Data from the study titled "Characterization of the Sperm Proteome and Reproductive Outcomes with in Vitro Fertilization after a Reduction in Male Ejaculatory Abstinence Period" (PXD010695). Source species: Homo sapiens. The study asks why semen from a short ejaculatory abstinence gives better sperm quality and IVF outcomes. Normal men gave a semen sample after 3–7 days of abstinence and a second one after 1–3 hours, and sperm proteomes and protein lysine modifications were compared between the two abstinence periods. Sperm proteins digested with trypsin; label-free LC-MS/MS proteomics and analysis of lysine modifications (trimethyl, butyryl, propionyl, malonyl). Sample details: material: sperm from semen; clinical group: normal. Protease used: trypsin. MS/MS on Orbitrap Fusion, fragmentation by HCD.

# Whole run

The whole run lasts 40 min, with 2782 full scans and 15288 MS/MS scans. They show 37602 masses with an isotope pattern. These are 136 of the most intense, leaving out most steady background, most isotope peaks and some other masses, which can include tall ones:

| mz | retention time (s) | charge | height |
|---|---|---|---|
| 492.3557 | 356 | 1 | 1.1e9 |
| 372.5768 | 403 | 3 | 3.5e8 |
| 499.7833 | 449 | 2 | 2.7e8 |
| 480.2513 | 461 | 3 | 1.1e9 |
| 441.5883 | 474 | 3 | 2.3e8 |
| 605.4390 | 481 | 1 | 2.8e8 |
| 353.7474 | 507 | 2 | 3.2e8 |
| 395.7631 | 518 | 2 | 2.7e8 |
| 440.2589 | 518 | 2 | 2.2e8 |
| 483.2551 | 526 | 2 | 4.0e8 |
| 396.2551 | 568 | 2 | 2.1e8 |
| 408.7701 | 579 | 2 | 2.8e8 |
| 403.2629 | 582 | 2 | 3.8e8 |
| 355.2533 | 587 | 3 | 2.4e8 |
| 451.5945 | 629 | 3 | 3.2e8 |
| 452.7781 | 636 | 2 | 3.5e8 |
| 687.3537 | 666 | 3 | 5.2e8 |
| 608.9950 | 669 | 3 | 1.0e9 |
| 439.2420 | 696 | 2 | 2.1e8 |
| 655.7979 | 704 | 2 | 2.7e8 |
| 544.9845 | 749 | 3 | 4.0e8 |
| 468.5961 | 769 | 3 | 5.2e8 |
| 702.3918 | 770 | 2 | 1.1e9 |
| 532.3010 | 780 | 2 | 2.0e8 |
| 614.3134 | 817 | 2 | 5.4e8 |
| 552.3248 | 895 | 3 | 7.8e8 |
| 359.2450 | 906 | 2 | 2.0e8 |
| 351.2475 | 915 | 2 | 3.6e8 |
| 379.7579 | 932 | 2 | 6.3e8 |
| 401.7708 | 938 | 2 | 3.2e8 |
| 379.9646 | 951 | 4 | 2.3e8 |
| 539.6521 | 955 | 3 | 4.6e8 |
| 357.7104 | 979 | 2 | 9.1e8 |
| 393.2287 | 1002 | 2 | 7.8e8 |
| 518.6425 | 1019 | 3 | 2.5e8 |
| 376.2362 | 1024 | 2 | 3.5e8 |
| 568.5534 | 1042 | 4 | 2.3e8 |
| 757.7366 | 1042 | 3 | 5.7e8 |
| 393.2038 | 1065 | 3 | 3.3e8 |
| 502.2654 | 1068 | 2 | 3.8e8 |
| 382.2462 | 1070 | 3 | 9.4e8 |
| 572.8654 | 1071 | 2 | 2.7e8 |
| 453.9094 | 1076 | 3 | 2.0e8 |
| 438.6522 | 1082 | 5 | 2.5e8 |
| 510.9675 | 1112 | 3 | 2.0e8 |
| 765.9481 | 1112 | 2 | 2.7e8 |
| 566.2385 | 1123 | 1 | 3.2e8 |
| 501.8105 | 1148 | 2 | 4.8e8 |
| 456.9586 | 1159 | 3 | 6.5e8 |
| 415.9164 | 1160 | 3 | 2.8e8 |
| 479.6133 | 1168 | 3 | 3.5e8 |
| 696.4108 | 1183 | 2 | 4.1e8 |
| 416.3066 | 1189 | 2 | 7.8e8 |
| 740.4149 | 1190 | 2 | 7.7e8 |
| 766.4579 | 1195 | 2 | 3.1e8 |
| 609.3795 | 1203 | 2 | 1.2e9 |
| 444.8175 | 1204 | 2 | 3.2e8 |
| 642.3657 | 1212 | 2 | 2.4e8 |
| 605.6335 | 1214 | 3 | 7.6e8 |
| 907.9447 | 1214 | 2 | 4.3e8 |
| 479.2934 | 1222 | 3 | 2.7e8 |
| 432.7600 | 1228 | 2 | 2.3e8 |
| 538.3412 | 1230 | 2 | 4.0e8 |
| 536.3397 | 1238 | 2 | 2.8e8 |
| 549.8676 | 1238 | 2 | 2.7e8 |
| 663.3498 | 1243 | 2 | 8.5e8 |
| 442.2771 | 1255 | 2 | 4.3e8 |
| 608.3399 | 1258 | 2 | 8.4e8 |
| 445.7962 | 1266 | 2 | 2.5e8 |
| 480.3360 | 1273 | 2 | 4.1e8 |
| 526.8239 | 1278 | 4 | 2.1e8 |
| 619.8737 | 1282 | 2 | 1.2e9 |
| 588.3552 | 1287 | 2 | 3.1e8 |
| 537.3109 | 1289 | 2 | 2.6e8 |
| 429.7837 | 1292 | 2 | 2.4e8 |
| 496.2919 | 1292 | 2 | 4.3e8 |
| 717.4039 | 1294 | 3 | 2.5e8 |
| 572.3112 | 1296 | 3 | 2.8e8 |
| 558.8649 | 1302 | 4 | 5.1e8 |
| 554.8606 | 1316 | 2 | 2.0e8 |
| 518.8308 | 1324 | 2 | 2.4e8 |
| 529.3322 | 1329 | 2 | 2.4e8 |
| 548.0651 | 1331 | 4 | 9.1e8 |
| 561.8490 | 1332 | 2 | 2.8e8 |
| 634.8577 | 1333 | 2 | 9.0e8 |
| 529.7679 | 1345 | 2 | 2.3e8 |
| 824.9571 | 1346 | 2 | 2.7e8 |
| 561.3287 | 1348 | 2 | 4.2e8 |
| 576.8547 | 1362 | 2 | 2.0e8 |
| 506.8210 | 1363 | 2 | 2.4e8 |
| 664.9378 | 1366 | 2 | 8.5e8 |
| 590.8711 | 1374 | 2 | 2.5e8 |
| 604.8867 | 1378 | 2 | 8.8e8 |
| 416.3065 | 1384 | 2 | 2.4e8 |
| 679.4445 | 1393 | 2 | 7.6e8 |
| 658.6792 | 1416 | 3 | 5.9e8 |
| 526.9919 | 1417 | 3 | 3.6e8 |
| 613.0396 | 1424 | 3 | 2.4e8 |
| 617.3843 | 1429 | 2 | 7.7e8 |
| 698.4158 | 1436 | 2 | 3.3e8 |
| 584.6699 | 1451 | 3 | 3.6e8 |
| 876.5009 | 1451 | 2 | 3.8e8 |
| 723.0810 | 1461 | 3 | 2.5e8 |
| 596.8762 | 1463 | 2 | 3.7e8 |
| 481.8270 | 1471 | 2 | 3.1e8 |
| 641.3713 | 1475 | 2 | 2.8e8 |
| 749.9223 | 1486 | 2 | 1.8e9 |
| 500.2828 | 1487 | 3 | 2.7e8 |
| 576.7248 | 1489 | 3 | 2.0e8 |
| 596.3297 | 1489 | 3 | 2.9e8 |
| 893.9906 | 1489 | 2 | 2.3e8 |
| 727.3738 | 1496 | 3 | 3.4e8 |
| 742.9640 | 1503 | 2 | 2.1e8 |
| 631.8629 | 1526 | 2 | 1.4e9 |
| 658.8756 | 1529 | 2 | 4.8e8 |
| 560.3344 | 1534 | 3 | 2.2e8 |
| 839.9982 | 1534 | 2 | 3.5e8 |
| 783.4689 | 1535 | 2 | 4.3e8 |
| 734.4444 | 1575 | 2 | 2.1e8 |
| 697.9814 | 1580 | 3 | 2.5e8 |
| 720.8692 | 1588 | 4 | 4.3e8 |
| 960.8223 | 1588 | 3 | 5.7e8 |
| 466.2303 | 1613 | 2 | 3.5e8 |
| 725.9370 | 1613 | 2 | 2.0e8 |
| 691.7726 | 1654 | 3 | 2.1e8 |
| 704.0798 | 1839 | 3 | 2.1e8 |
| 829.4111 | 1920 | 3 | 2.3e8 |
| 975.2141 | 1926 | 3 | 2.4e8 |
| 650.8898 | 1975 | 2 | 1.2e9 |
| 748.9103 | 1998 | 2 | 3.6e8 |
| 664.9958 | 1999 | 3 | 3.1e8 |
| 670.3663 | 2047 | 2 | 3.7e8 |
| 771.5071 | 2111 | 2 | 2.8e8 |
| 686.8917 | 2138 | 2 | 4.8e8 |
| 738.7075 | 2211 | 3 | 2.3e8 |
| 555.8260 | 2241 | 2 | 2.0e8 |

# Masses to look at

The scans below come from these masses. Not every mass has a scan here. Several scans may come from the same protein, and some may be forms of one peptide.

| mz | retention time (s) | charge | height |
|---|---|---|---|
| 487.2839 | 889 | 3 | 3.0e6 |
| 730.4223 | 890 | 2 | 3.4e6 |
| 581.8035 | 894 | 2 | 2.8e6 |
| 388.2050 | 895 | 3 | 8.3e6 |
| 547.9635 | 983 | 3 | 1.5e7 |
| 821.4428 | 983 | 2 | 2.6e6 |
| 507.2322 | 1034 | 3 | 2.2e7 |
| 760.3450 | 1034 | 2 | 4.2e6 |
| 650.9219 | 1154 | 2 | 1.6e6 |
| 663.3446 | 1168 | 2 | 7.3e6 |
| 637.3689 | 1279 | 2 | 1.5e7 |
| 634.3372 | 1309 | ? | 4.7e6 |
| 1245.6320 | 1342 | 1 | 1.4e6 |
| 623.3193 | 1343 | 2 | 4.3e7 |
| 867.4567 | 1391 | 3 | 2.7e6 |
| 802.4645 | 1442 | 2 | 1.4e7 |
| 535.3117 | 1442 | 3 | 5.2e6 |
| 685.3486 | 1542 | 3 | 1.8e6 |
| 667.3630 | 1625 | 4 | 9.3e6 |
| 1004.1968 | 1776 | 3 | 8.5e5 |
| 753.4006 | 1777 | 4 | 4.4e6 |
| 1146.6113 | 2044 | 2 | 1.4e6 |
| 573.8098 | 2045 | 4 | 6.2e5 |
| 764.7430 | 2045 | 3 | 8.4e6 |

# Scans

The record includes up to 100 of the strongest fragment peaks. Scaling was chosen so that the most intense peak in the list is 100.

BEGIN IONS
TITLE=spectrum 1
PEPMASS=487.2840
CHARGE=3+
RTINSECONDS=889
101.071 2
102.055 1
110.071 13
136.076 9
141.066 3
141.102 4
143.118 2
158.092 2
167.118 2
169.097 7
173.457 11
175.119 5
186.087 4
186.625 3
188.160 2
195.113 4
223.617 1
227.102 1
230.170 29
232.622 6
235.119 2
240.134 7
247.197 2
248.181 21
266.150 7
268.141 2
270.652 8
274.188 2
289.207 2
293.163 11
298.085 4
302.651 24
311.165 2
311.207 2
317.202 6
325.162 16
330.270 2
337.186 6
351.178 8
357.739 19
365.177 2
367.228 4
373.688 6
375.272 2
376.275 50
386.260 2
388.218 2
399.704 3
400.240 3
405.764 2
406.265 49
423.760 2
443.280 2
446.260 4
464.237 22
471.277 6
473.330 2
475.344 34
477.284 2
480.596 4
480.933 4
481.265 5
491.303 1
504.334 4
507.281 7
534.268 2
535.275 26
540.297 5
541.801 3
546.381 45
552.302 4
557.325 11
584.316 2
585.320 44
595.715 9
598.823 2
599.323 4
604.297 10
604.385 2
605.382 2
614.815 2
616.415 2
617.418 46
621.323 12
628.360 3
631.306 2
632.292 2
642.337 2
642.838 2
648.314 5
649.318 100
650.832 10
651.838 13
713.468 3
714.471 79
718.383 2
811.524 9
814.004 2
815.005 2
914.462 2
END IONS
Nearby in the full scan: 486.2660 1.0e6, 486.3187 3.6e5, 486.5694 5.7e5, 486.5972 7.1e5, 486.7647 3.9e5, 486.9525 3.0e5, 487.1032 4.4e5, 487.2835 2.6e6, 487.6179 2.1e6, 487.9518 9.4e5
Proposed sequence: [+229.1629]-SM[+15.9949]ANPPAAVK[+229.1629], probability 0.99
Assignments:
* 141.102 = internal PA-CO
* 158.092 = internal AN-CO
* 167.118 = internal PP-CO
* 169.097 = internal PA
* 186.087 = internal AN
* 195.113 = internal PP
* 230.170 = tag ion
* 240.134 = internal PAA
* 266.150 = internal PPA
* 289.207 = a(1)
* 317.202 = b(1)
* 337.186 = internal PPAA
* 357.739 = y(5)++
* 376.275 = y(1)
* 400.240 = b(2)-CH4SO
* 406.265 = y(6)++
* 464.237 = b(2)
* 471.277 = b(3)-CH4SO
* 475.344 = y(2)
* 507.281 = a(3)
* 535.275 = b(3)
* 546.381 = y(3)
* 585.320 = b(4)-CH4SO
* 617.418 = y(4)
* 621.323 = a(4)
* 631.306 = b(4)-H2O
* 632.292 = b(4)-NH3
* 649.318 = b(4)
* 714.471 = y(5)
* 811.524 = y(6)
* 914.462 = b(7)

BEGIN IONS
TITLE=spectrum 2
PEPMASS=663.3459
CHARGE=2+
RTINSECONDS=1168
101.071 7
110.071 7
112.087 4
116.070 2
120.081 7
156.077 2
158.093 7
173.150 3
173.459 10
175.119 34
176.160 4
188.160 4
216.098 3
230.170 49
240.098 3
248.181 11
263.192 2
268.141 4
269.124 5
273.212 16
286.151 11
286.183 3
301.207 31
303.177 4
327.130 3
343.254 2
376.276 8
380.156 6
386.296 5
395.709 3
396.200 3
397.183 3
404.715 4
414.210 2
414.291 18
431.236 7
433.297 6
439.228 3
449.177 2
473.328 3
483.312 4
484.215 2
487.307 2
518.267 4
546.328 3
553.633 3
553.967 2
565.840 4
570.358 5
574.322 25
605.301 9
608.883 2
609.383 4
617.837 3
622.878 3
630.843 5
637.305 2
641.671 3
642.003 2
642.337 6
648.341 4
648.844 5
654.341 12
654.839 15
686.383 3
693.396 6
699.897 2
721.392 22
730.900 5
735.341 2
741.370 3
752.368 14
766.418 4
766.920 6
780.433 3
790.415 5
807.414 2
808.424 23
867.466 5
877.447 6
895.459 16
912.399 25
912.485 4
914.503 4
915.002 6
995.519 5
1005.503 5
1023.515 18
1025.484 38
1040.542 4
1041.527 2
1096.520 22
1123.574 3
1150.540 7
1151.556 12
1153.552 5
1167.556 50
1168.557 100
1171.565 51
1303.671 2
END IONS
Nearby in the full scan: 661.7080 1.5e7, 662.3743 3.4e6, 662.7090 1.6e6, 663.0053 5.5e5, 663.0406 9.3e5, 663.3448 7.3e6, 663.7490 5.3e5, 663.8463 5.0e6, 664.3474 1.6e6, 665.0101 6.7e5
Proposed sequence: [+229.1629]-ALC[+57.0215]FSSQQR, probability 0.99
Assignments:
* 101.071 = imm. Q
* 112.087 = imm. R-NH3
* 120.081 = imm. F
* 158.093 = y(1)-NH3
* 175.119 = y(1)
* 216.098 = internal SQ
* 230.170 = tag ion
* 273.212 = a(1)
* 286.151 = y(2)-NH3
* 301.207 = b(1)
* 303.177 = y(2)
* 386.296 = a(2)
* 414.210 = y(3)-NH3
* 414.291 = b(2)
* 431.236 = y(3)
* 518.267 = y(4)
* 546.328 = a(3)
* 574.322 = b(3)
* 605.301 = y(5)
* 654.341 = parent-H2O++
* 654.839 = parent-H2O++ iso1
* 693.396 = a(4)
* 721.392 = b(4)
* 735.341 = y(6)-NH3
* 752.368 = y(6)
* 780.433 = a(5)
* 790.415 = b(5)-H2O
* 808.424 = b(5)
* 877.447 = b(6)-H2O
* 895.459 = b(6)
* 912.399 = y(7)
* 995.519 = a(7)
* 1005.503 = b(7)-H2O
* 1023.515 = b(7)
* 1025.484 = y(8)

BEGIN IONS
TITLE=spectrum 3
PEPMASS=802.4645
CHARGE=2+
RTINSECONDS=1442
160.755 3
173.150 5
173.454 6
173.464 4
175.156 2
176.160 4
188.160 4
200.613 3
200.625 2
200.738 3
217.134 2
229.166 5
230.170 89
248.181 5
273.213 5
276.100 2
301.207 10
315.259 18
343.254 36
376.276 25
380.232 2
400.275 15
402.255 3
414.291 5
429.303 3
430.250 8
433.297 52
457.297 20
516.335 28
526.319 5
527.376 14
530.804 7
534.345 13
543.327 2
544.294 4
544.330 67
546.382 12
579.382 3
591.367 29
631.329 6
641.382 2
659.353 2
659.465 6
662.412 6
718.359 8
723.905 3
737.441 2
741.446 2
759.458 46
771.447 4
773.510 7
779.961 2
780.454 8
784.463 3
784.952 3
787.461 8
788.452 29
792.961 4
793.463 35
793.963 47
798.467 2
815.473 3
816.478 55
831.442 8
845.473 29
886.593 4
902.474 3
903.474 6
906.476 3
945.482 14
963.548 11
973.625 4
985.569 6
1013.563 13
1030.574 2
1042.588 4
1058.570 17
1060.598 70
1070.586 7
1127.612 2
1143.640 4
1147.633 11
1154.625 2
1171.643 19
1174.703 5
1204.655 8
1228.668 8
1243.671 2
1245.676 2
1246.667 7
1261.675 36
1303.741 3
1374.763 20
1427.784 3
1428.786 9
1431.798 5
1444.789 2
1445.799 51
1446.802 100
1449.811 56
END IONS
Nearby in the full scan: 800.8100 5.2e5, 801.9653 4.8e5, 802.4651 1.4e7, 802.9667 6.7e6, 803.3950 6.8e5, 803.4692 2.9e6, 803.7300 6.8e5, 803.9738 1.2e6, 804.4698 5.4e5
Proposed sequence: [+229.1629]-LGGSPFGPAGTGK[+229.1629], probability 0.99
Assignments:
* 230.170 = tag ion
* 315.259 = a(1)
* 343.254 = b(1)
* 376.276 = y(1)
* 380.232 = y(6)++
* 400.275 = b(2)
* 429.303 = a(3)
* 433.297 = y(2)
* 457.297 = b(3)
* 516.335 = y(3)-H2O
* 526.319 = b(4)-H2O
* 530.804 = y(9)++
* 534.345 = y(3)
* 544.330 = b(4)
* 591.367 = y(4)
* 641.382 = b(5)
* 741.446 = y(6)-H2O
* 759.458 = y(6)
* 788.452 = b(6)
* 793.463 = parent-H2O++
* 793.963 = parent-H2O++ iso1
* 798.467 = y(7)-H2O
* 816.478 = y(7)
* 845.473 = b(7)
* 963.548 = y(8)
* 985.569 = a(9)
* 1013.563 = b(9)
* 1042.588 = y(9)-H2O
* 1060.598 = y(9)
* 1070.586 = b(10)
* 1147.633 = y(10)
* 1204.655 = y(11)
* 1243.671 = y(12)-H2O
* 1261.675 = y(12)

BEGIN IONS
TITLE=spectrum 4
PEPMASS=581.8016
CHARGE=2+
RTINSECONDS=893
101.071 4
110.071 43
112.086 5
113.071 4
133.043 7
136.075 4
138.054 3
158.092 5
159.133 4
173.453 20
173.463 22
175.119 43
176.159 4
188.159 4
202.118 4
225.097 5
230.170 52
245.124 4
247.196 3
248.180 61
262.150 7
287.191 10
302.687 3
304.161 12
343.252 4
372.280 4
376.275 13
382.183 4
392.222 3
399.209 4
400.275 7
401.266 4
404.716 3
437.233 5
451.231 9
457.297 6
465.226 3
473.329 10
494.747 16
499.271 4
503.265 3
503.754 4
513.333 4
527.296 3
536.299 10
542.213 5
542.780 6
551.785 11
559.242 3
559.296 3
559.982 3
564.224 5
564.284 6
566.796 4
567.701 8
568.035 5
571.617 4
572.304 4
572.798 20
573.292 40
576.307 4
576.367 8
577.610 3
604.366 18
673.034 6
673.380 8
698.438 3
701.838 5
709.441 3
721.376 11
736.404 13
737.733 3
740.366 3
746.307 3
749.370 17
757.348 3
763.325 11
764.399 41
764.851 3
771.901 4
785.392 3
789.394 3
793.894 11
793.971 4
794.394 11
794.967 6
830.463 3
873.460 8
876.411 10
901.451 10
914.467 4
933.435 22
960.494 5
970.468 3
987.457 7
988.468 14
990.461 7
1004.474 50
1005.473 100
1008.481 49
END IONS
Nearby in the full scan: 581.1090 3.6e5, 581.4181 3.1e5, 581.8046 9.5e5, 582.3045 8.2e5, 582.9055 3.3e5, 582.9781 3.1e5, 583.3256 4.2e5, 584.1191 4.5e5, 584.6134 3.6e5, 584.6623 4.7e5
Proposed sequence: [+229.1629]-GLGFC[+57.0215]HSR, probability 0.99
Assignments:
* 110.071 = imm. H
* 112.086 = imm. R-NH3
* 133.043 = imm. C(cam)
* 158.092 = y(1)-NH3
* 175.119 = y(1)
* 230.170 = tag ion
* 245.124 = y(2)-NH3
* 262.150 = y(2)
* 287.191 = b(1)
* 372.280 = a(2)
* 382.183 = y(3)-NH3
* 399.209 = y(3)
* 400.275 = b(2)
* 451.231 = b(6)++
* 457.297 = b(3)
* 494.747 = b(7)++
* 542.213 = y(4)-NH3
* 559.242 = y(4)
* 572.798 = parent-H2O++
* 573.292 = parent-NH3++
* 576.367 = a(4)
* 604.366 = b(4)
* 736.404 = a(5)
* 746.307 = y(6)-NH3
* 763.325 = y(6)
* 764.399 = b(5)
* 873.460 = a(6)
* 876.411 = y(7)
* 901.451 = b(6)
* 970.468 = b(7)-H2O

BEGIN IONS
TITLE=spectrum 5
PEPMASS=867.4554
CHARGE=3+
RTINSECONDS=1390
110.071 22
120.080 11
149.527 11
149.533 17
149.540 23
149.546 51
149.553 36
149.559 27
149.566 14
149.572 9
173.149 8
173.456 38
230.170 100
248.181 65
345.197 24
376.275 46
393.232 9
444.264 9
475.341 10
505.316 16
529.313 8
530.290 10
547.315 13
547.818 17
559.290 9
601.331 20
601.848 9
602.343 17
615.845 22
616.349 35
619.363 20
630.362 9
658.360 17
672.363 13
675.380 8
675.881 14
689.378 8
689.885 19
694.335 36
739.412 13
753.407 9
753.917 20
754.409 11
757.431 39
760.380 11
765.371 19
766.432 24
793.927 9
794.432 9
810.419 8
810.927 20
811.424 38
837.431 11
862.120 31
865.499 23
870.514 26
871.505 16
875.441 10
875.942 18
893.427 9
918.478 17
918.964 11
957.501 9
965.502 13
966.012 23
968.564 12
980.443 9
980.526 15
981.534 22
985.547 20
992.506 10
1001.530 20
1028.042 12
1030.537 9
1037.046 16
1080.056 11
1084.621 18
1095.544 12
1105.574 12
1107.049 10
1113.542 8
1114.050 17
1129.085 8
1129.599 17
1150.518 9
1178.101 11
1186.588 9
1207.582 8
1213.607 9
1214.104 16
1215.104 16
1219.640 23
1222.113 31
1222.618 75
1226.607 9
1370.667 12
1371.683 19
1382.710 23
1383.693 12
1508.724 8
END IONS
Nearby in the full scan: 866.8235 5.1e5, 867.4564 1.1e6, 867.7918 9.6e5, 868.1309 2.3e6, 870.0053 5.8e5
Proposed sequence: [+229.1629]-DVYK[+229.1629]EHFQDDVFNEK[+229.1629], probability 0.99
Assignments:
* 110.071 = imm. H
* 120.080 = imm. F
* 230.170 = tag ion
* 345.197 = b(1)
* 376.275 = y(1)
* 444.264 = b(2)
* 505.316 = y(2)
* 547.315 = b(5)++
* 547.818 = b(5)++ iso1
* 602.343 = y(3)-NH3
* 615.845 = b(6)++
* 619.363 = y(3)
* 689.378 = b(7)++
* 753.407 = b(8)++
* 766.432 = y(4)
* 810.927 = b(9)++
* 811.424 = b(9)++ iso1
* 865.499 = y(5)
* 980.526 = y(6)
* 1095.544 = y(7)
* 1370.667 = y(9)

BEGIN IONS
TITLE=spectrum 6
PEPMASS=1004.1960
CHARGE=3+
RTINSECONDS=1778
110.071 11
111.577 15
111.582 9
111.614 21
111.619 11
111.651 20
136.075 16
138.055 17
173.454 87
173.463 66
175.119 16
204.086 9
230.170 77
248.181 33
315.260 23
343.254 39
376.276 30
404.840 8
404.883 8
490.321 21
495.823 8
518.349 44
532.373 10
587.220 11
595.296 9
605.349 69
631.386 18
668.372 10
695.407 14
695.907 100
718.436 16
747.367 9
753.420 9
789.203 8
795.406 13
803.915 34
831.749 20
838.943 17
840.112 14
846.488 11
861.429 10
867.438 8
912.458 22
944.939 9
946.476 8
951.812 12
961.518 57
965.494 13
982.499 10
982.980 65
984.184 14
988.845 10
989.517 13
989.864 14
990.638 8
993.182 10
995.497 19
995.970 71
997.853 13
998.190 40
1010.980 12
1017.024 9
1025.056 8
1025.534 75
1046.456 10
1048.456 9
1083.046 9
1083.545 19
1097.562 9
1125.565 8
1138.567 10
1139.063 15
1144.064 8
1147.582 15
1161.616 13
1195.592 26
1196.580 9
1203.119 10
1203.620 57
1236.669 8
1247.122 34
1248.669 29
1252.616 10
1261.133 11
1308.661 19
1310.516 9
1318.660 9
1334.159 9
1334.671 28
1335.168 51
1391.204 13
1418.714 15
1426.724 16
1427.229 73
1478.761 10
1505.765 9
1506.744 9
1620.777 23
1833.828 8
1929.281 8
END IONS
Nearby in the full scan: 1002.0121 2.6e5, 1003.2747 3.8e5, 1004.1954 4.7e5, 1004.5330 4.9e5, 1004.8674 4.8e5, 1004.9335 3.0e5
Proposed sequence: [+229.1629]-IFDLQDWTQEDERDK[+229.1629]DAAK[+229.1629], probability 0.99
Assignments:
* 230.170 = tag ion
* 315.260 = a(1)
* 343.254 = b(1)
* 376.276 = y(1)
* 490.321 = b(2)
* 495.823 = y(5)++
* 518.349 = y(3)
* 605.349 = b(3)
* 631.386 = y(7)++
* 695.907 = y(8)++
* 718.436 = b(4)
* 753.420 = y(9)++
* 846.488 = b(5)
* 944.939 = b(13)-NH3++
* 961.518 = b(6)
* 990.638 = y(5)
* 998.190 = parent-H2O+++
* 1010.980 = b(14)++
* 1017.024 = y(13)-NH3++
* 1025.534 = y(13)++
* 1083.046 = y(14)++
* 1083.545 = y(14)++ iso1
* 1138.567 = y(15)-NH3++
* 1139.063 = y(15)-NH3++ iso1
* 1203.620 = y(16)++
* 1247.122 = b(16)++
* 1252.616 = y(17)-NH3++
* 1261.133 = y(17)++
* 1334.671 = y(18)++
* 1335.168 = y(18)++ iso1
* 1505.765 = b(10)
* 1620.777 = b(11)

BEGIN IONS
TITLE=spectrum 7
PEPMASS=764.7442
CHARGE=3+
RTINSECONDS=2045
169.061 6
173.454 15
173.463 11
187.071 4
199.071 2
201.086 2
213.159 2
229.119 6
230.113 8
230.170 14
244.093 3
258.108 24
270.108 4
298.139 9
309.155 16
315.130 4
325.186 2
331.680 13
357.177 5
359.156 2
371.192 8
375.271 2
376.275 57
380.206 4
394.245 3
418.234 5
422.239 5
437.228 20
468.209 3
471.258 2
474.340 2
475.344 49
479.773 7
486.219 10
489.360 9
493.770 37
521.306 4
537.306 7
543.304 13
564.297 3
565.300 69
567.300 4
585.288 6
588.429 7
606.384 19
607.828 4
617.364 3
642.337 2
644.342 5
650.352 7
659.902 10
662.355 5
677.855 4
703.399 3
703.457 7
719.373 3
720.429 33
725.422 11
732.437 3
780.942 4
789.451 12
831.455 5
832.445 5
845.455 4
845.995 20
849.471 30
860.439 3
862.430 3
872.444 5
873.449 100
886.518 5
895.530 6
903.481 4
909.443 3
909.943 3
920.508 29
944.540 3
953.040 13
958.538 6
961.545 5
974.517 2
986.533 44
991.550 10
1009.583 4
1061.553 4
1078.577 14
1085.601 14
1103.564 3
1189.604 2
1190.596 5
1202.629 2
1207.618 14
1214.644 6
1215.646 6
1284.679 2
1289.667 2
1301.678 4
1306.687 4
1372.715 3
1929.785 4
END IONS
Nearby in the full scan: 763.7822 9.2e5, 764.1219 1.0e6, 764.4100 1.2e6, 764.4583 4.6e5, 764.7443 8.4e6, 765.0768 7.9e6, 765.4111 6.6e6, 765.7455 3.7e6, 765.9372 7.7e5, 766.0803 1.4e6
Proposed sequence: [+229.1629]-MGFPPNIVESAAENMVK[+229.1629], probability 0.99
Assignments:
* 201.086 = internal AE
* 213.159 = internal IV
* 229.119 = internal VE
* 230.113 = internal SAA
* 230.170 = tag ion
* 244.093 = internal EN
* 309.155 = internal PPN
* 315.130 = internal AEN
* 325.186 = internal PNI
* 359.156 = internal ESAA
* 376.275 = y(1)
* 418.234 = b(2)
* 422.239 = internal PPNI
* 475.344 = y(2)
* 521.306 = internal PPNIV
* 537.306 = a(3)
* 565.300 = b(3)
* 606.384 = y(3)
* 644.342 = b(4)-H2O
* 650.352 = internal PPNIVE
* 662.355 = b(4)
* 703.399 = y(4)-NH3
* 720.429 = y(4)
* 831.455 = y(5)-H2O
* 832.445 = y(5)-NH3
* 845.455 = a(6)
* 849.471 = y(5)
* 873.449 = b(6)
* 903.481 = y(6)-NH3
* 920.508 = y(6)
* 958.538 = a(7)
* 974.517 = y(7)-NH3
* 986.533 = b(7)
* 991.550 = y(7)
* 1061.553 = y(8)-NH3
* 1078.577 = y(8)
* 1085.601 = b(8)
* 1189.604 = y(9)-H2O
* 1190.596 = y(9)-NH3
* 1207.618 = y(9)
* 1214.644 = b(9)
* 1215.646 = b(9) iso1
* 1289.667 = y(10)-NH3
* 1301.678 = b(10)
* 1306.687 = y(10)
* 1372.715 = b(11)

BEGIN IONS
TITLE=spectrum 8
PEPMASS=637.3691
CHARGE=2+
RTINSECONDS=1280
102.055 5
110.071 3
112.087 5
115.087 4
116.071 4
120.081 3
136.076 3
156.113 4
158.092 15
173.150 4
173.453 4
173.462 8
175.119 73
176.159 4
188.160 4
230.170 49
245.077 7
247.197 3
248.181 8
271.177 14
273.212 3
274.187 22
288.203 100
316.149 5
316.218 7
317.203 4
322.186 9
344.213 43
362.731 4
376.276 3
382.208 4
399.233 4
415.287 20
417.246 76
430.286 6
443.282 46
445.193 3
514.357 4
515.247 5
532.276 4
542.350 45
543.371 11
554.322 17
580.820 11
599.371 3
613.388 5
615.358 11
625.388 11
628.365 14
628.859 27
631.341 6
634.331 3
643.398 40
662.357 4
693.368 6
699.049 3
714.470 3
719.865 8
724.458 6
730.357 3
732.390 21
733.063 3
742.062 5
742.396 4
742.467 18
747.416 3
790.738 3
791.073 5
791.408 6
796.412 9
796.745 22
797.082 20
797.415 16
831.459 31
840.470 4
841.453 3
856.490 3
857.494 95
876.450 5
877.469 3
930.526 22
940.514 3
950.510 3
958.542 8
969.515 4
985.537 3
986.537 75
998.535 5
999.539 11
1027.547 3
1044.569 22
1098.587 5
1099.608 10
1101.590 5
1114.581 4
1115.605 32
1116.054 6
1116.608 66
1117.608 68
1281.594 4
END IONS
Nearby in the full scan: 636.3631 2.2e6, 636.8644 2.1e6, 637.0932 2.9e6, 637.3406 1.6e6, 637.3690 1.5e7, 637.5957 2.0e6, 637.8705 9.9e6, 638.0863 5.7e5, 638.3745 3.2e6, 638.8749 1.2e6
Proposed sequence: [+229.1629]-NVVTVDELR, probability 0.99
Assignments:
* 102.055 = imm. E
* 112.087 = imm. R-NH3
* 158.092 = y(1)-NH3
* 175.119 = y(1)
* 230.170 = tag ion
* 245.077 = internal DE
* 271.177 = y(2)-NH3
* 288.203 = y(2)
* 316.149 = internal TVD
* 316.218 = a(1)
* 344.213 = b(1)
* 399.233 = y(3)-H2O
* 415.287 = a(2)
* 417.246 = y(3)
* 443.282 = b(2)
* 445.193 = internal TVDE
* 514.357 = a(3)
* 515.247 = y(4)-NH3
* 532.276 = y(4)
* 542.350 = b(3)
* 625.388 = b(4)-H2O
* 628.365 = parent-H2O++
* 628.859 = parent-NH3++
* 631.341 = y(5)
* 643.398 = b(4)
* 714.470 = a(5)
* 724.458 = b(5)-H2O
* 732.390 = y(6)
* 742.467 = b(5)
* 831.459 = y(7)
* 840.470 = b(6)-NH3
* 857.494 = b(6)
* 930.526 = y(8)
* 958.542 = a(7)
* 969.515 = b(7)-NH3
* 986.537 = b(7)

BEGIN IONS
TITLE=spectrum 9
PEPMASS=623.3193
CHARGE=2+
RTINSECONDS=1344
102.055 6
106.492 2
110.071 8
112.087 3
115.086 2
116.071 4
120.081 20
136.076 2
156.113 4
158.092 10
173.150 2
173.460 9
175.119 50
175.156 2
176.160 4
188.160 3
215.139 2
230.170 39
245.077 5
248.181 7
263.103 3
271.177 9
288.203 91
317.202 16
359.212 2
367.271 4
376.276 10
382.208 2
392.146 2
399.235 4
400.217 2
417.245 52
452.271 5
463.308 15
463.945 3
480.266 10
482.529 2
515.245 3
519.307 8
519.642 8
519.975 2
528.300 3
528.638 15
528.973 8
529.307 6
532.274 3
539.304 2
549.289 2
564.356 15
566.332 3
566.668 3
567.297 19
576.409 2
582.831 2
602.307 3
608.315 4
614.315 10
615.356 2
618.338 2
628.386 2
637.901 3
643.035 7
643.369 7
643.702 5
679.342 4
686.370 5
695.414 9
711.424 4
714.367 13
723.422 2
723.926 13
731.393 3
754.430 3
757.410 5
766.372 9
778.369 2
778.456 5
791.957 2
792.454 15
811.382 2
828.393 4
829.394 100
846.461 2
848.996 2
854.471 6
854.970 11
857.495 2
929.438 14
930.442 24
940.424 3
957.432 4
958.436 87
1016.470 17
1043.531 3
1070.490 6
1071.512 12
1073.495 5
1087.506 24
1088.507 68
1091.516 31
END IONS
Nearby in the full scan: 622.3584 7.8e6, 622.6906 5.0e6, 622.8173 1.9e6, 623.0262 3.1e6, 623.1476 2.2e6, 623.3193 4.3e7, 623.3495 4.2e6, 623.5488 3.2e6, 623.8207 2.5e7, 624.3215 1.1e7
Proposed sequence: [+229.1629]-SYSFDEIR, probability 0.99
Assignments:
* 102.055 = imm. E
* 112.087 = imm. R-NH3
* 120.081 = imm. F
* 136.076 = imm. Y
* 158.092 = y(1)-NH3
* 175.119 = y(1)
* 230.170 = tag ion
* 245.077 = internal DE
* 263.103 = internal FD
* 271.177 = y(2)-NH3
* 288.203 = y(2)
* 317.202 = b(1)
* 392.146 = internal FDE
* 399.235 = y(3)-H2O
* 400.217 = y(3)-NH3
* 417.245 = y(3)
* 452.271 = a(2)
* 480.266 = b(2)
* 515.245 = y(4)-NH3
* 532.274 = y(4)
* 539.304 = a(3)
* 549.289 = b(3)-H2O
* 567.297 = b(3)
* 614.315 = parent-H2O++
* 679.342 = y(5)
* 686.370 = a(4)
* 714.367 = b(4)
* 766.372 = y(6)
* 811.382 = b(5)-H2O
* 829.394 = b(5)
* 929.438 = y(7)
* 930.442 = a(6)
* 940.424 = b(6)-H2O
* 958.436 = b(6)
* 1043.531 = a(7)
* 1071.512 = b(7)

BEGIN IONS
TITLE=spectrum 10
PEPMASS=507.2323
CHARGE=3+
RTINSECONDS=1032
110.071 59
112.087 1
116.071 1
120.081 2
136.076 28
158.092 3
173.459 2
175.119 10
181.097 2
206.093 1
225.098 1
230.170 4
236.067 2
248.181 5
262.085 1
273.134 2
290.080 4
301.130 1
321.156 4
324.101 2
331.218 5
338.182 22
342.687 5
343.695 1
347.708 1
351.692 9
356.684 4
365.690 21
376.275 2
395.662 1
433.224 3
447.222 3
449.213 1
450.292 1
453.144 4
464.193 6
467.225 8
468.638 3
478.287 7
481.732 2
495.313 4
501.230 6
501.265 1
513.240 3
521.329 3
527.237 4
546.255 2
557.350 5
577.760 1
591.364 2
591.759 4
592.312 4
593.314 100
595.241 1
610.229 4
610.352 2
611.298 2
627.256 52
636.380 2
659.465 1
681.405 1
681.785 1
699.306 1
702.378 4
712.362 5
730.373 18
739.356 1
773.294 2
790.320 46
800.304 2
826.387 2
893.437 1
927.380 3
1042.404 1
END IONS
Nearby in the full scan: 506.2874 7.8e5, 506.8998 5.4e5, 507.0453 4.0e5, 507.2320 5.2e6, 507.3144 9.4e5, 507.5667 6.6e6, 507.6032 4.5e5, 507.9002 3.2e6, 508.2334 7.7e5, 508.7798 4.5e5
Proposed sequence: [+229.1629]-TFDHYC[+57.0215]EYR, probability 0.99
Assignments:
* 110.071 = imm. H
* 112.087 = imm. R-NH3
* 120.081 = imm. F
* 136.076 = imm. Y
* 158.092 = y(1)-NH3
* 175.119 = y(1)
* 230.170 = tag ion
* 262.085 = internal C[+57.0215]E-CO
* 273.134 = internal HY-CO
* 290.080 = internal C[+57.0215]E
* 301.130 = internal HY
* 321.156 = y(2)-NH3
* 324.101 = internal YC[+57.0215]
* 331.218 = b(1)
* 338.182 = y(2)
* 356.684 = b(4)-H2O++
* 365.690 = b(4)++
* 395.662 = y(5)++
* 447.222 = b(5)++
* 449.213 = y(3)-H2O
* 450.292 = a(2)
* 453.144 = internal YC[+57.0215]E
* 464.193 = y(6)++
* 467.225 = y(3)
* 478.287 = b(2)
* 501.230 = parent-H2O+++
* 527.237 = b(6)++
* 591.759 = b(7)++
* 593.314 = b(3)
* 595.241 = y(8)++
* 610.229 = y(4)-NH3
* 627.256 = y(4)
* 702.378 = a(4)
* 712.362 = b(4)-H2O
* 730.373 = b(4)
* 773.294 = y(5)-NH3
* 790.320 = y(5)
* 893.437 = b(5)
* 927.380 = y(6)
* 1042.404 = y(7)

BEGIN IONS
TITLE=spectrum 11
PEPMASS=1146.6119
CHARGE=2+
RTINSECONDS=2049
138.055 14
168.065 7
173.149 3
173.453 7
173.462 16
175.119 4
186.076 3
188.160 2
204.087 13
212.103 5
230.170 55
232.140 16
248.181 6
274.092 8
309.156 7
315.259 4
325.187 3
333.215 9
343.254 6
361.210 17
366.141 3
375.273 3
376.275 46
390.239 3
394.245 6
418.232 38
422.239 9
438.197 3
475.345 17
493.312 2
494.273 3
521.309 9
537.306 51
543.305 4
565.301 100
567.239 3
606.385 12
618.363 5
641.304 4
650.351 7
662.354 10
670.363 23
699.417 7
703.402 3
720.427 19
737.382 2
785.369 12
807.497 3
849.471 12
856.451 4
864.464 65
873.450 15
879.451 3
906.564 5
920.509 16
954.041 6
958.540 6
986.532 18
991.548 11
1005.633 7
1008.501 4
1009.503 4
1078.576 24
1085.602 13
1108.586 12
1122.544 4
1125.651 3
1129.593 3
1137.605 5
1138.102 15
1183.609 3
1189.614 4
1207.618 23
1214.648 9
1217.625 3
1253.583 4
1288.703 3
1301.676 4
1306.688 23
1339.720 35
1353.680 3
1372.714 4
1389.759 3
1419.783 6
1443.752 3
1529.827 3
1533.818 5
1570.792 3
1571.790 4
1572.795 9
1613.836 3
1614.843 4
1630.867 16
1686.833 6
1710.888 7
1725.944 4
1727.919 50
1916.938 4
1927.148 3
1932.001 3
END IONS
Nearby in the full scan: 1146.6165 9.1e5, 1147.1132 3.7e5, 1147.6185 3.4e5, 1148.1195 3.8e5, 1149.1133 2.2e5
Same neutral mass as scan 7, in a different charge state and at about the same time. The peaks in common include that scan's y(3), y(4), y(5), y(6), y(7), y(8), y(9) and y(10).
Proposed sequence: [+229.1629]-MGFPPNIVESAAENMVK[+229.1629], probability 0.99
Assignments:
* 212.103 = internal PN
* 230.170 = tag ion
* 309.156 = internal PPN
* 325.187 = internal PNI
* 333.215 = a(1)
* 361.210 = b(1)
* 376.275 = y(1)
* 390.239 = a(2)
* 418.232 = b(2)
* 422.239 = internal PPNI
* 475.345 = y(2)
* 521.309 = internal PPNIV
* 537.306 = a(3)
* 565.301 = b(3)
* 606.385 = y(3)
* 650.351 = internal PPNIVE
* 662.354 = b(4)
* 703.402 = y(4)-NH3
* 720.427 = y(4)
* 849.471 = y(5)
* 864.464 = y(14)++
* 873.450 = b(6)
* 920.509 = y(6)
* 958.540 = a(7)
* 986.532 = b(7)
* 991.548 = y(7)
* 1078.576 = y(8)
* 1085.602 = b(8)
* 1137.605 = parent-H2O++
* 1138.102 = parent-NH3++
* 1189.614 = y(9)-H2O
* 1207.618 = y(9)
* 1214.648 = b(9)
* 1301.676 = b(10)
* 1306.688 = y(10)
* 1372.714 = b(11)
* 1419.783 = y(11)
* 1443.752 = b(12)
* 1533.818 = y(12)
* 1572.795 = b(13)
* 1613.836 = y(13)-NH3
* 1614.843 = y(13)-NH3 iso1
* 1630.867 = y(13)
* 1686.833 = b(14)
* 1710.888 = y(14)-NH3
* 1727.919 = y(14)
* 1916.938 = b(16)
* 1932.001 = y(16)
Further peaks fit a co-eluting peptide: [+229.1629]-VAPAPAAVVPPTGPGMAPVPTGVFTDIPISNIR [z=3] - y(1) 175.119, y(6) 699.417, b(7) 807.497, b(8) 906.564, b(9) 1005.633, y(14) 1529.827, y(16) 1725.944

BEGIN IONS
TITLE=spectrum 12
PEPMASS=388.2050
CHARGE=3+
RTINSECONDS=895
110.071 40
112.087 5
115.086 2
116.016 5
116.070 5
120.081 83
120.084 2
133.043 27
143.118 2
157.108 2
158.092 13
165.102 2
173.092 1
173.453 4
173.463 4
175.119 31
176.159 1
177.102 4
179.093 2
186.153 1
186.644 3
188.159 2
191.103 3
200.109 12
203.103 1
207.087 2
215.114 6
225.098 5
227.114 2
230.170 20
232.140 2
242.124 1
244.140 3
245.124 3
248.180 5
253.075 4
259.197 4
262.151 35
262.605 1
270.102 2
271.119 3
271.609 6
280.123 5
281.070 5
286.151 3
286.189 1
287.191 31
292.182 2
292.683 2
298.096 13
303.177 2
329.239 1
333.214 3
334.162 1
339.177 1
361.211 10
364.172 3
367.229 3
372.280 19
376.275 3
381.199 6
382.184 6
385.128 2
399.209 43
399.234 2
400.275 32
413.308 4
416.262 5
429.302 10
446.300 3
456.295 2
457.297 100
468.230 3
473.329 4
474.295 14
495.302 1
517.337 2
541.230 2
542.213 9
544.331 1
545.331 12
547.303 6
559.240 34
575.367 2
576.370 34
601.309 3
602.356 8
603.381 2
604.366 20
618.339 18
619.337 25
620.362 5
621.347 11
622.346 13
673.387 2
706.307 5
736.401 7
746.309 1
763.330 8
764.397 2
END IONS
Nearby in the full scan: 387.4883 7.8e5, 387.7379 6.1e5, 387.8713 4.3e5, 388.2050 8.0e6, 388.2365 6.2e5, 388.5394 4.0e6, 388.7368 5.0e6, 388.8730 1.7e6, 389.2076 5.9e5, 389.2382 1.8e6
Same neutral mass as scan 4, in a different charge state and at about the same time. Shared peaks include that scan's b(3), b(4), b(5), y(1), y(2), y(3), y(4) and y(6).
Proposed sequence: [+229.1629]-GLGFC[+57.0215]HSR, probability 0.99
Assignments:
* 110.071 = imm. H
* 112.087 = imm. R-NH3
* 120.081 = imm. F
* 133.043 = imm. C(cam)
* 157.108 = y(1)-H2O
* 158.092 = y(1)-NH3
* 175.119 = y(1)
* 191.103 = y(3)-H2O++
* 200.109 = y(3)++
* 207.087 = internal HS-H2O
* 225.098 = internal HS
* 230.170 = tag ion
* 244.140 = y(2)-H2O
* 245.124 = y(2)-NH3
* 259.197 = a(1)
* 262.151 = y(2)
* 270.102 = internal C[+57.0215]H-CO
* 271.119 = y(4)-H2O++
* 271.609 = y(4)-NH3++
* 280.123 = y(4)++
* 287.191 = b(1)
* 298.096 = internal C[+57.0215]H
* 372.280 = a(2)
* 381.199 = y(3)-H2O
* 382.184 = y(3)-NH3
* 385.128 = internal C[+57.0215]HS
* 399.209 = y(3)
* 400.275 = b(2)
* 429.302 = a(3)
* 457.297 = b(3)
* 541.230 = y(4)-H2O
* 542.213 = y(4)-NH3
* 559.240 = y(4)
* 576.370 = a(4)
* 604.366 = b(4)
* 706.307 = y(5)
* 736.401 = a(5)
* 746.309 = y(6)-NH3
* 763.330 = y(6)
* 764.397 = b(5)

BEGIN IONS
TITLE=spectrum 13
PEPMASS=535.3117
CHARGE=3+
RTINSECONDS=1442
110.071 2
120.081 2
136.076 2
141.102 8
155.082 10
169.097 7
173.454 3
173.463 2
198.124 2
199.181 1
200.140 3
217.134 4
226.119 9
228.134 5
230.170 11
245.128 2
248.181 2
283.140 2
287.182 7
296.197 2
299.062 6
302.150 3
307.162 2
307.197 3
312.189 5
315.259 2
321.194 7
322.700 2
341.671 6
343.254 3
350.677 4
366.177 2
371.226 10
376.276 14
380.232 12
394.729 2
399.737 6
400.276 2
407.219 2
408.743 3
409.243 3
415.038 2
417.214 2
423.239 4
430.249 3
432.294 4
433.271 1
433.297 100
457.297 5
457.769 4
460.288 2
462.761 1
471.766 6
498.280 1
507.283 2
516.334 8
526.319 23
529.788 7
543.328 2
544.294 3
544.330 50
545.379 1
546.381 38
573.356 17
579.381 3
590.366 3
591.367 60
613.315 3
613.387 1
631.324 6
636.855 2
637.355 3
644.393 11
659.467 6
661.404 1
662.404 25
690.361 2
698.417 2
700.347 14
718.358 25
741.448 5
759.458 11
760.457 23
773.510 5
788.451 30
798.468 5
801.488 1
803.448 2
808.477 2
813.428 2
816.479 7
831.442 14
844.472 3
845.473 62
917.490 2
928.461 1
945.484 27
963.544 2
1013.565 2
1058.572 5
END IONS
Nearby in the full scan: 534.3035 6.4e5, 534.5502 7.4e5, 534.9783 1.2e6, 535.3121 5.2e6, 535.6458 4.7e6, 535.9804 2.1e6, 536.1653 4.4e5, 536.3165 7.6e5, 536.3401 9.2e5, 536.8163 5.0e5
Same neutral mass as scan 3, at another charge and at about the same time. The peaks in common include that scan's b(9), y(1), y(2), y(4), y(6), y(6)++, y(7) and y(8).
Proposed sequence: [+229.1629]-LGGSPFGPAGTGK[+229.1629], probability 0.99
Assignments:
* 120.081 = imm. F
* 141.102 = internal PA-CO
* 155.082 = internal GP
* 169.097 = internal PA
* 217.134 = internal PF-CO
* 226.119 = internal GPA
* 230.170 = tag ion
* 245.128 = internal PF
* 283.140 = internal GPAG
* 287.182 = y(4)-H2O++
* 302.150 = internal PFG
* 315.259 = a(1)
* 322.700 = y(5)-H2O++
* 343.254 = b(1)
* 371.226 = y(6)-H2O++
* 376.276 = y(1)
* 380.232 = y(6)++
* 399.737 = y(7)-H2O++
* 400.276 = b(2)
* 408.743 = y(7)++
* 409.243 = y(7)++ iso1
* 433.297 = y(2)
* 457.297 = b(3)
* 516.334 = y(3)-H2O
* 526.319 = b(4)-H2O
* 544.330 = b(4)
* 573.356 = y(4)-H2O
* 591.367 = y(4)
* 644.393 = y(5)-H2O
* 662.404 = y(5)
* 741.448 = y(6)-H2O
* 759.458 = y(6)
* 760.457 = a(6)
* 788.451 = b(6)
* 798.468 = y(7)-H2O
* 816.479 = y(7)
* 845.473 = b(7)
* 963.544 = y(8)
* 1013.565 = b(9)

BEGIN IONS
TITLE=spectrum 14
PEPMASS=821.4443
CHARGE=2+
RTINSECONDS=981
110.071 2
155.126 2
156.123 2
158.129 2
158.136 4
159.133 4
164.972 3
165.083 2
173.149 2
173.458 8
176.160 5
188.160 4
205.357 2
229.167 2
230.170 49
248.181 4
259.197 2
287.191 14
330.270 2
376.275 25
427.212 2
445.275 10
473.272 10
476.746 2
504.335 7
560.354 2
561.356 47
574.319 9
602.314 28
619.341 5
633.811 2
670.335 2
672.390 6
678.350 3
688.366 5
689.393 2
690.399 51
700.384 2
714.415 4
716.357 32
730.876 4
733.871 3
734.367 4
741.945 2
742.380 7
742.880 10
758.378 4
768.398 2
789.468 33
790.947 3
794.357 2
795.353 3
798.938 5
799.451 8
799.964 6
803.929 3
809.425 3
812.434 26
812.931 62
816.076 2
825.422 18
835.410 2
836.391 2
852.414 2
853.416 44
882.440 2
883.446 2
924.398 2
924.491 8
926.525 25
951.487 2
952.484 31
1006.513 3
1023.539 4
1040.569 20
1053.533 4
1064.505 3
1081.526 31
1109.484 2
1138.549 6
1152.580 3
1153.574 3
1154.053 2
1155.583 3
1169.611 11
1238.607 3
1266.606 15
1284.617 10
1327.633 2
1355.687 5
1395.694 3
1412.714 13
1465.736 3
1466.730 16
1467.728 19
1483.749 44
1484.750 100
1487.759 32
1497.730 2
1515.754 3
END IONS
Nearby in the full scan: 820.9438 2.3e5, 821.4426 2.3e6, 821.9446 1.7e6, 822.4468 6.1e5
Proposed sequence: [+229.1629]-GWENHVEGQK[+229.1629], probability 0.99
Assignments:
* 110.071 = imm. H
* 230.170 = tag ion
* 259.197 = a(1)
* 287.191 = b(1)
* 376.275 = y(1)
* 427.212 = b(5)++
* 445.275 = a(2)
* 473.272 = b(2)
* 476.746 = b(6)++
* 504.335 = y(2)
* 561.356 = y(3)
* 574.319 = a(3)
* 602.314 = b(3)
* 633.811 = b(9)++
* 672.390 = y(4)-H2O
* 678.350 = y(9)++
* 688.366 = a(4)
* 690.399 = y(4)
* 716.357 = b(4)
* 789.468 = y(5)
* 812.434 = parent-H2O++
* 812.931 = parent-NH3++
* 825.422 = a(5)
* 835.410 = b(5)-H2O
* 836.391 = b(5)-NH3
* 853.416 = b(5)
* 924.491 = a(6)
* 926.525 = y(6)
* 952.484 = b(6)
* 1023.539 = y(7)-NH3
* 1040.569 = y(7)
* 1053.533 = a(7)
* 1064.505 = b(7)-NH3
* 1081.526 = b(7)
* 1138.549 = b(8)
* 1152.580 = y(8)-NH3
* 1153.574 = y(8)-NH3 iso1
* 1169.611 = y(8)
* 1238.607 = a(9)
* 1266.606 = b(9)
* 1355.687 = y(9)

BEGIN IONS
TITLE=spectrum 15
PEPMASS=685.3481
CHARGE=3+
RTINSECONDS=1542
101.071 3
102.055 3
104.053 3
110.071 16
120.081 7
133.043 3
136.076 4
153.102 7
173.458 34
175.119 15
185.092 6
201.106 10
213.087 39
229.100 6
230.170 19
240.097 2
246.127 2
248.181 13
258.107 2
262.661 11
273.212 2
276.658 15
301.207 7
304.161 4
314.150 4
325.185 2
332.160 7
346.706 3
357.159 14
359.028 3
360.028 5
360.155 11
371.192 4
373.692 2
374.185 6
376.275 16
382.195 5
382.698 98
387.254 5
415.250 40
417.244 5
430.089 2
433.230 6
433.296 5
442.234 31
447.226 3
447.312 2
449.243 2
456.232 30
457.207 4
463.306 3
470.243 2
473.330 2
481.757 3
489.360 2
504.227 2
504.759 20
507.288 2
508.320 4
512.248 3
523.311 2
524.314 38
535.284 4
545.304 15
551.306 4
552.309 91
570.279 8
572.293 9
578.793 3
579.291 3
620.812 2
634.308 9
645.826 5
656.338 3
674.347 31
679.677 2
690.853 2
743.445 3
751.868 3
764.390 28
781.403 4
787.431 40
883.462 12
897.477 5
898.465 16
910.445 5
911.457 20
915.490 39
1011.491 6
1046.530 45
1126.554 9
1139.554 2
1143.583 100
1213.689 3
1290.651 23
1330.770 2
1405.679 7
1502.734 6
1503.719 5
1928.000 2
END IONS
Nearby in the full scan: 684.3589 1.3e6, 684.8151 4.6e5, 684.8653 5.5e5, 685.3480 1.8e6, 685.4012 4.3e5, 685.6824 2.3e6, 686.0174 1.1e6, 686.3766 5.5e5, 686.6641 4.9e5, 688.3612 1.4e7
Proposed sequence: [+229.1629]-ANHPDFPMQIEQLER, probability 0.99
Assignments:
* 101.071 = imm. Q
* 102.055 = imm. E
* 104.053 = imm. M
* 110.071 = imm. H
* 120.081 = imm. F
* 175.119 = y(1)
* 185.092 = internal PD-CO
* 201.106 = internal PM-CO
* 213.087 = internal PD
* 229.100 = internal PM
* 230.170 = tag ion
* 240.097 = internal EQ-H2O
* 258.107 = internal EQ
* 273.212 = a(1)
* 276.658 = b(3)++
* 301.207 = b(1)
* 304.161 = y(2)
* 325.185 = b(4)++
* 357.159 = internal PMQ
* 360.155 = internal PDF
* 371.192 = internal QIE
* 373.692 = b(5)-H2O++
* 374.185 = b(5)-NH3++
* 382.698 = b(5)++
* 387.254 = a(2)
* 415.250 = b(2)
* 417.244 = y(3)
* 447.226 = b(6)-H2O++
* 449.243 = y(7)-H2O++
* 456.232 = b(6)++
* 457.207 = internal PDFP
* 470.243 = internal PMQI
* 504.227 = internal FPMQ
* 504.759 = b(7)++
* 524.314 = a(3)
* 535.284 = b(3)-NH3
* 545.304 = y(4)
* 552.309 = b(3)
* 570.279 = b(8)++
* 572.293 = y(9)++
* 634.308 = b(9)++
* 645.826 = y(10)++
* 656.338 = y(5)-H2O
* 674.347 = y(5)
* 679.677 = parent-NH3+++
* 690.853 = b(10)++
* 751.868 = y(12)++
* 764.390 = b(5)
* 787.431 = y(6)
* 883.462 = a(6)
* 897.477 = y(7)-H2O
* 898.465 = y(7)-NH3
* 911.457 = b(6)
* 915.490 = y(7)
* 1046.530 = y(8)
* 1126.554 = y(9)-NH3
* 1139.554 = b(8)
* 1143.583 = y(9)
* 1290.651 = y(10)
* 1405.679 = y(11)
* 1502.734 = y(12)

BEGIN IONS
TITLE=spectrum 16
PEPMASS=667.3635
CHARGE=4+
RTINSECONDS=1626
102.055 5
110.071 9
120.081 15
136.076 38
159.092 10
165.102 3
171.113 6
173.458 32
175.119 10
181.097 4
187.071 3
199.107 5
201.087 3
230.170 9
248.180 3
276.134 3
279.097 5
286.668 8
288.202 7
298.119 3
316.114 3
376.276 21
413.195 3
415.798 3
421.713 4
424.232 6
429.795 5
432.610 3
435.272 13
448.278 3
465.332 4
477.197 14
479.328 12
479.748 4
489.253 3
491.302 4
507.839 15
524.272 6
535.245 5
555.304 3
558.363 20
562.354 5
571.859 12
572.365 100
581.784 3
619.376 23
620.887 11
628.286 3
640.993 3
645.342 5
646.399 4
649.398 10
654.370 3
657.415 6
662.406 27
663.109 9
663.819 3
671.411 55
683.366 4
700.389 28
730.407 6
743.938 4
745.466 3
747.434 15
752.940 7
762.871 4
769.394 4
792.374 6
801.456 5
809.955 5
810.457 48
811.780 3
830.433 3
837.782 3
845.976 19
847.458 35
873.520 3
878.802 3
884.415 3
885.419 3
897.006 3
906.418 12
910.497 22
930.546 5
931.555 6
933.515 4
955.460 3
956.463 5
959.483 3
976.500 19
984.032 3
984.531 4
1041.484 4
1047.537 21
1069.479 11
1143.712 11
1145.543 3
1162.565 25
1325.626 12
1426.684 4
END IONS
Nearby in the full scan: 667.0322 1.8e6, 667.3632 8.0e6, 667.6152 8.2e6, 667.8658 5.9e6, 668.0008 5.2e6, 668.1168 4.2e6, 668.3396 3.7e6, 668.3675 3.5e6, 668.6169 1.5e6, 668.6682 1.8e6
Proposed sequence: [+229.1629]-LK[+229.1629]GTVGEPTYDAEFQHFLR, probability 0.99
Assignments:
* 102.055 = imm. E
* 110.071 = imm. H
* 120.081 = imm. F
* 136.076 = imm. Y
* 171.113 = internal PT-CO
* 175.119 = y(1)
* 181.097 = internal PT-H2O
* 187.071 = internal GE
* 199.107 = internal PT
* 201.087 = internal AE
* 230.170 = tag ion
* 276.134 = internal FQ
* 279.097 = internal YD
* 286.668 = y(4)++
* 288.202 = y(2)
* 316.114 = internal DAE
* 413.195 = internal FQH
* 424.232 = y(6)++
* 429.795 = b(4)++
* 435.272 = y(3)
* 477.197 = internal PTYD
* 479.328 = b(5)++
* 479.748 = y(7)-H2O++
* 507.839 = b(6)++
* 524.272 = y(8)++
* 555.304 = y(4)-NH3
* 572.365 = b(7)++
* 581.784 = y(9)++
* 620.887 = b(8)++
* 662.406 = b(9)-H2O++
* 663.109 = parent-NH3++++
* 671.411 = b(9)++
* 683.366 = y(5)-NH3
* 700.389 = y(5)
* 743.938 = b(10)-H2O++
* 752.940 = b(10)++
* 801.456 = b(11)-H2O++
* 810.457 = b(11)++
* 830.433 = y(6)-NH3
* 845.976 = b(12)++
* 847.458 = y(6)
* 910.497 = b(13)++
* 955.460 = y(16)++
* 959.483 = y(7)-NH3
* 976.500 = y(7)
* 984.032 = b(14)++
* 984.531 = b(14)++ iso1
* 1047.537 = y(8)
* 1143.712 = b(7)
* 1145.543 = y(9)-NH3
* 1162.565 = y(9)
* 1325.626 = y(10)
* 1426.684 = y(11)
Further peaks fit a co-eluting peptide: [+229.1629]-ETQGM[+15.9949]NYWQGWK[+229.1629] [z=3] - y(1) 376.276, y(2) 562.354, y(3) 619.376, b(4) 645.342, y(4) 747.434, b(5) 792.374, b(6) 906.418, y(5) 933.515, b(7) 1069.479

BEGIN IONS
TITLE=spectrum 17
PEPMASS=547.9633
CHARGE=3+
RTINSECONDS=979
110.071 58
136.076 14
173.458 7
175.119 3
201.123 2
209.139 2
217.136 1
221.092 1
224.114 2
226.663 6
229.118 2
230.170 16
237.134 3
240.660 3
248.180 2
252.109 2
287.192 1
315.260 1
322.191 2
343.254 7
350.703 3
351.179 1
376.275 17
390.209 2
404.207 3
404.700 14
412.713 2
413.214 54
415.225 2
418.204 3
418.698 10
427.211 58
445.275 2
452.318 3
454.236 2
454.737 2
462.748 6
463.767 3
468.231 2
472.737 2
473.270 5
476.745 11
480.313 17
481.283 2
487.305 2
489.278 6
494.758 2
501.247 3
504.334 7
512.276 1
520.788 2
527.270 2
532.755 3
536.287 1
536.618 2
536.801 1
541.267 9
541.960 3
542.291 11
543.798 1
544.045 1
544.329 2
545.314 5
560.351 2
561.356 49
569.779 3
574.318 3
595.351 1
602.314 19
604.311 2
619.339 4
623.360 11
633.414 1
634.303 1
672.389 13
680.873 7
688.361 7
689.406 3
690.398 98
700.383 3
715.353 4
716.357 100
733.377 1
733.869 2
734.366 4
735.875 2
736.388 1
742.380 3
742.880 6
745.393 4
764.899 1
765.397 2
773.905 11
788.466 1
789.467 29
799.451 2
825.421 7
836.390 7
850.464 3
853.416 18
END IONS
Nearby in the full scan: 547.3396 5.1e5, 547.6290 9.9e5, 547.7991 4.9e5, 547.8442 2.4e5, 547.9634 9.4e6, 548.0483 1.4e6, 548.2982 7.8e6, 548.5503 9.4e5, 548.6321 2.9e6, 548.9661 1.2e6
The same neutral mass as scan 14, in a different charge state and at about the same time. The peaks in common include that scan's b(5), b(5)++, b(6)++, y(1), y(2), y(3), y(4) and y(5).
Proposed sequence: [+229.1629]-GWENHVEGQK[+229.1629], probability 0.99
Assignments:
* 110.071 = imm. H
* 201.123 = internal VE-CO
* 209.139 = internal HV-CO
* 224.114 = internal NH-CO
* 229.118 = internal VE
* 230.170 = tag ion
* 237.134 = internal HV
* 252.109 = internal NH
* 287.192 = b(1)
* 351.179 = internal NHV
* 376.275 = y(1)
* 418.204 = b(5)-H2O++
* 418.698 = b(5)-NH3++
* 427.211 = b(5)++
* 445.275 = a(2)
* 463.767 = y(6)++
* 468.231 = b(6)-NH3++
* 473.270 = b(2)
* 476.745 = b(6)++
* 487.305 = y(2)-NH3
* 504.334 = y(2)
* 512.276 = y(7)-NH3++
* 520.788 = y(7)++
* 532.755 = b(7)-NH3++
* 541.267 = b(7)++
* 541.960 = parent-H2O+++
* 542.291 = parent-NH3+++
* 544.329 = y(3)-NH3
* 561.356 = y(3)
* 569.779 = b(8)++
* 574.318 = a(3)
* 602.314 = b(3)
* 672.389 = y(4)-H2O
* 688.361 = a(4)
* 690.398 = y(4)
* 716.357 = b(4)
* 789.467 = y(5)
* 825.421 = a(5)
* 836.390 = b(5)-NH3
* 853.416 = b(5)

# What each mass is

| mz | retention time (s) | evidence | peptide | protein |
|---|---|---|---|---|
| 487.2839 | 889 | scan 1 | [+229.1629]-SM[+15.9949]ANPPAAVK[+229.1629] | DYNC1H1 |
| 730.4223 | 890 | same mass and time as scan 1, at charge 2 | [+229.1629]-SM[+15.9949]ANPPAAVK[+229.1629] | DYNC1H1 |
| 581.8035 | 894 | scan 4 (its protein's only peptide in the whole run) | [+229.1629]-GLGFC[+57.0215]HSR | CDK5 (rests on one peptide) |
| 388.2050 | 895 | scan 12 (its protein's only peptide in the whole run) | [+229.1629]-GLGFC[+57.0215]HSR | CDK5 (rests on one peptide) |
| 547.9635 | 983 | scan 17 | [+229.1629]-GWENHVEGQK[+229.1629] | DYNC1H1 |
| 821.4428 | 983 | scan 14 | [+229.1629]-GWENHVEGQK[+229.1629] | DYNC1H1 |
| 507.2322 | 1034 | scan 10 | [+229.1629]-TFDHYC[+57.0215]EYR | DYNC1H1 |
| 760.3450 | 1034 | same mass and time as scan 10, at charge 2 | [+229.1629]-TFDHYC[+57.0215]EYR | DYNC1H1 |
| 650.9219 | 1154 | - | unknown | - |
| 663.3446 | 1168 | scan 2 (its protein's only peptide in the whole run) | [+229.1629]-ALC[+57.0215]FSSQQR | ICA1 (rests on one peptide) |
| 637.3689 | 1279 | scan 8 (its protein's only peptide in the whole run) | [+229.1629]-NVVTVDELR | HDHD5 (rests on one peptide) |
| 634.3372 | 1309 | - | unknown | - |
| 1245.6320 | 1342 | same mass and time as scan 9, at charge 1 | [+229.1629]-SYSFDEIR | NAMPT |
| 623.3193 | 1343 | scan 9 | [+229.1629]-SYSFDEIR | NAMPT |
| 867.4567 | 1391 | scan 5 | [+229.1629]-DVYK[+229.1629]EHFQDDVFNEK[+229.1629] | NAMPT |
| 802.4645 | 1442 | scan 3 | [+229.1629]-LGGSPFGPAGTGK[+229.1629] | DYNC1H1 |
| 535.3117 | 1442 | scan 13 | [+229.1629]-LGGSPFGPAGTGK[+229.1629] | DYNC1H1 |
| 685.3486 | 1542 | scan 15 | [+229.1629]-ANHPDFPMQIEQLER | DYNC1H1 |
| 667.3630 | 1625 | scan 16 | [+229.1629]-LK[+229.1629]GTVGEPTYDAEFQHFLR | DYNC1H1 |
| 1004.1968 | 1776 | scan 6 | [+229.1629]-IFDLQDWTQEDERDK[+229.1629]DAAK[+229.1629] | SUCLA2 |
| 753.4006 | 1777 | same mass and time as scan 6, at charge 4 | [+229.1629]-IFDLQDWTQEDERDK[+229.1629]DAAK[+229.1629] | SUCLA2 |
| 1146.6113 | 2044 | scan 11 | [+229.1629]-MGFPPNIVESAAENMVK[+229.1629] | SUCLA2 |
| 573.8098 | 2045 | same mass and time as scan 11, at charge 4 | [+229.1629]-MGFPPNIVESAAENMVK[+229.1629] | SUCLA2 |
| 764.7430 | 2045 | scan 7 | [+229.1629]-MGFPPNIVESAAENMVK[+229.1629] | SUCLA2 |

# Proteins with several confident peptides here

- Scans 1, 3, 10, 13, 14, 15, 16 and 17: 6 peptides of Cytoplasmic dynein 1 heavy chain 1 (DYNC1H1, Q14204). These scans cover residues 672-681, 1900-1912, 2474-2488, 2634-2642, 3309-3318 and 3892-3910 of its 4646 residues.
- Scans 5 and 9: 2 peptides of Nicotinamide phosphoribosyltransferase (NAMPT, P43490). These scans cover residues 85-99 and 470-477 of its 491 residues.
- Scans 6, 7 and 11: 2 peptides of Succinate--CoA ligase [ADP-forming] subunit beta, mitochondrial (SUCLA2, Q9P2R7). These scans cover residues 226-242 and 288-306 of its 463 residues.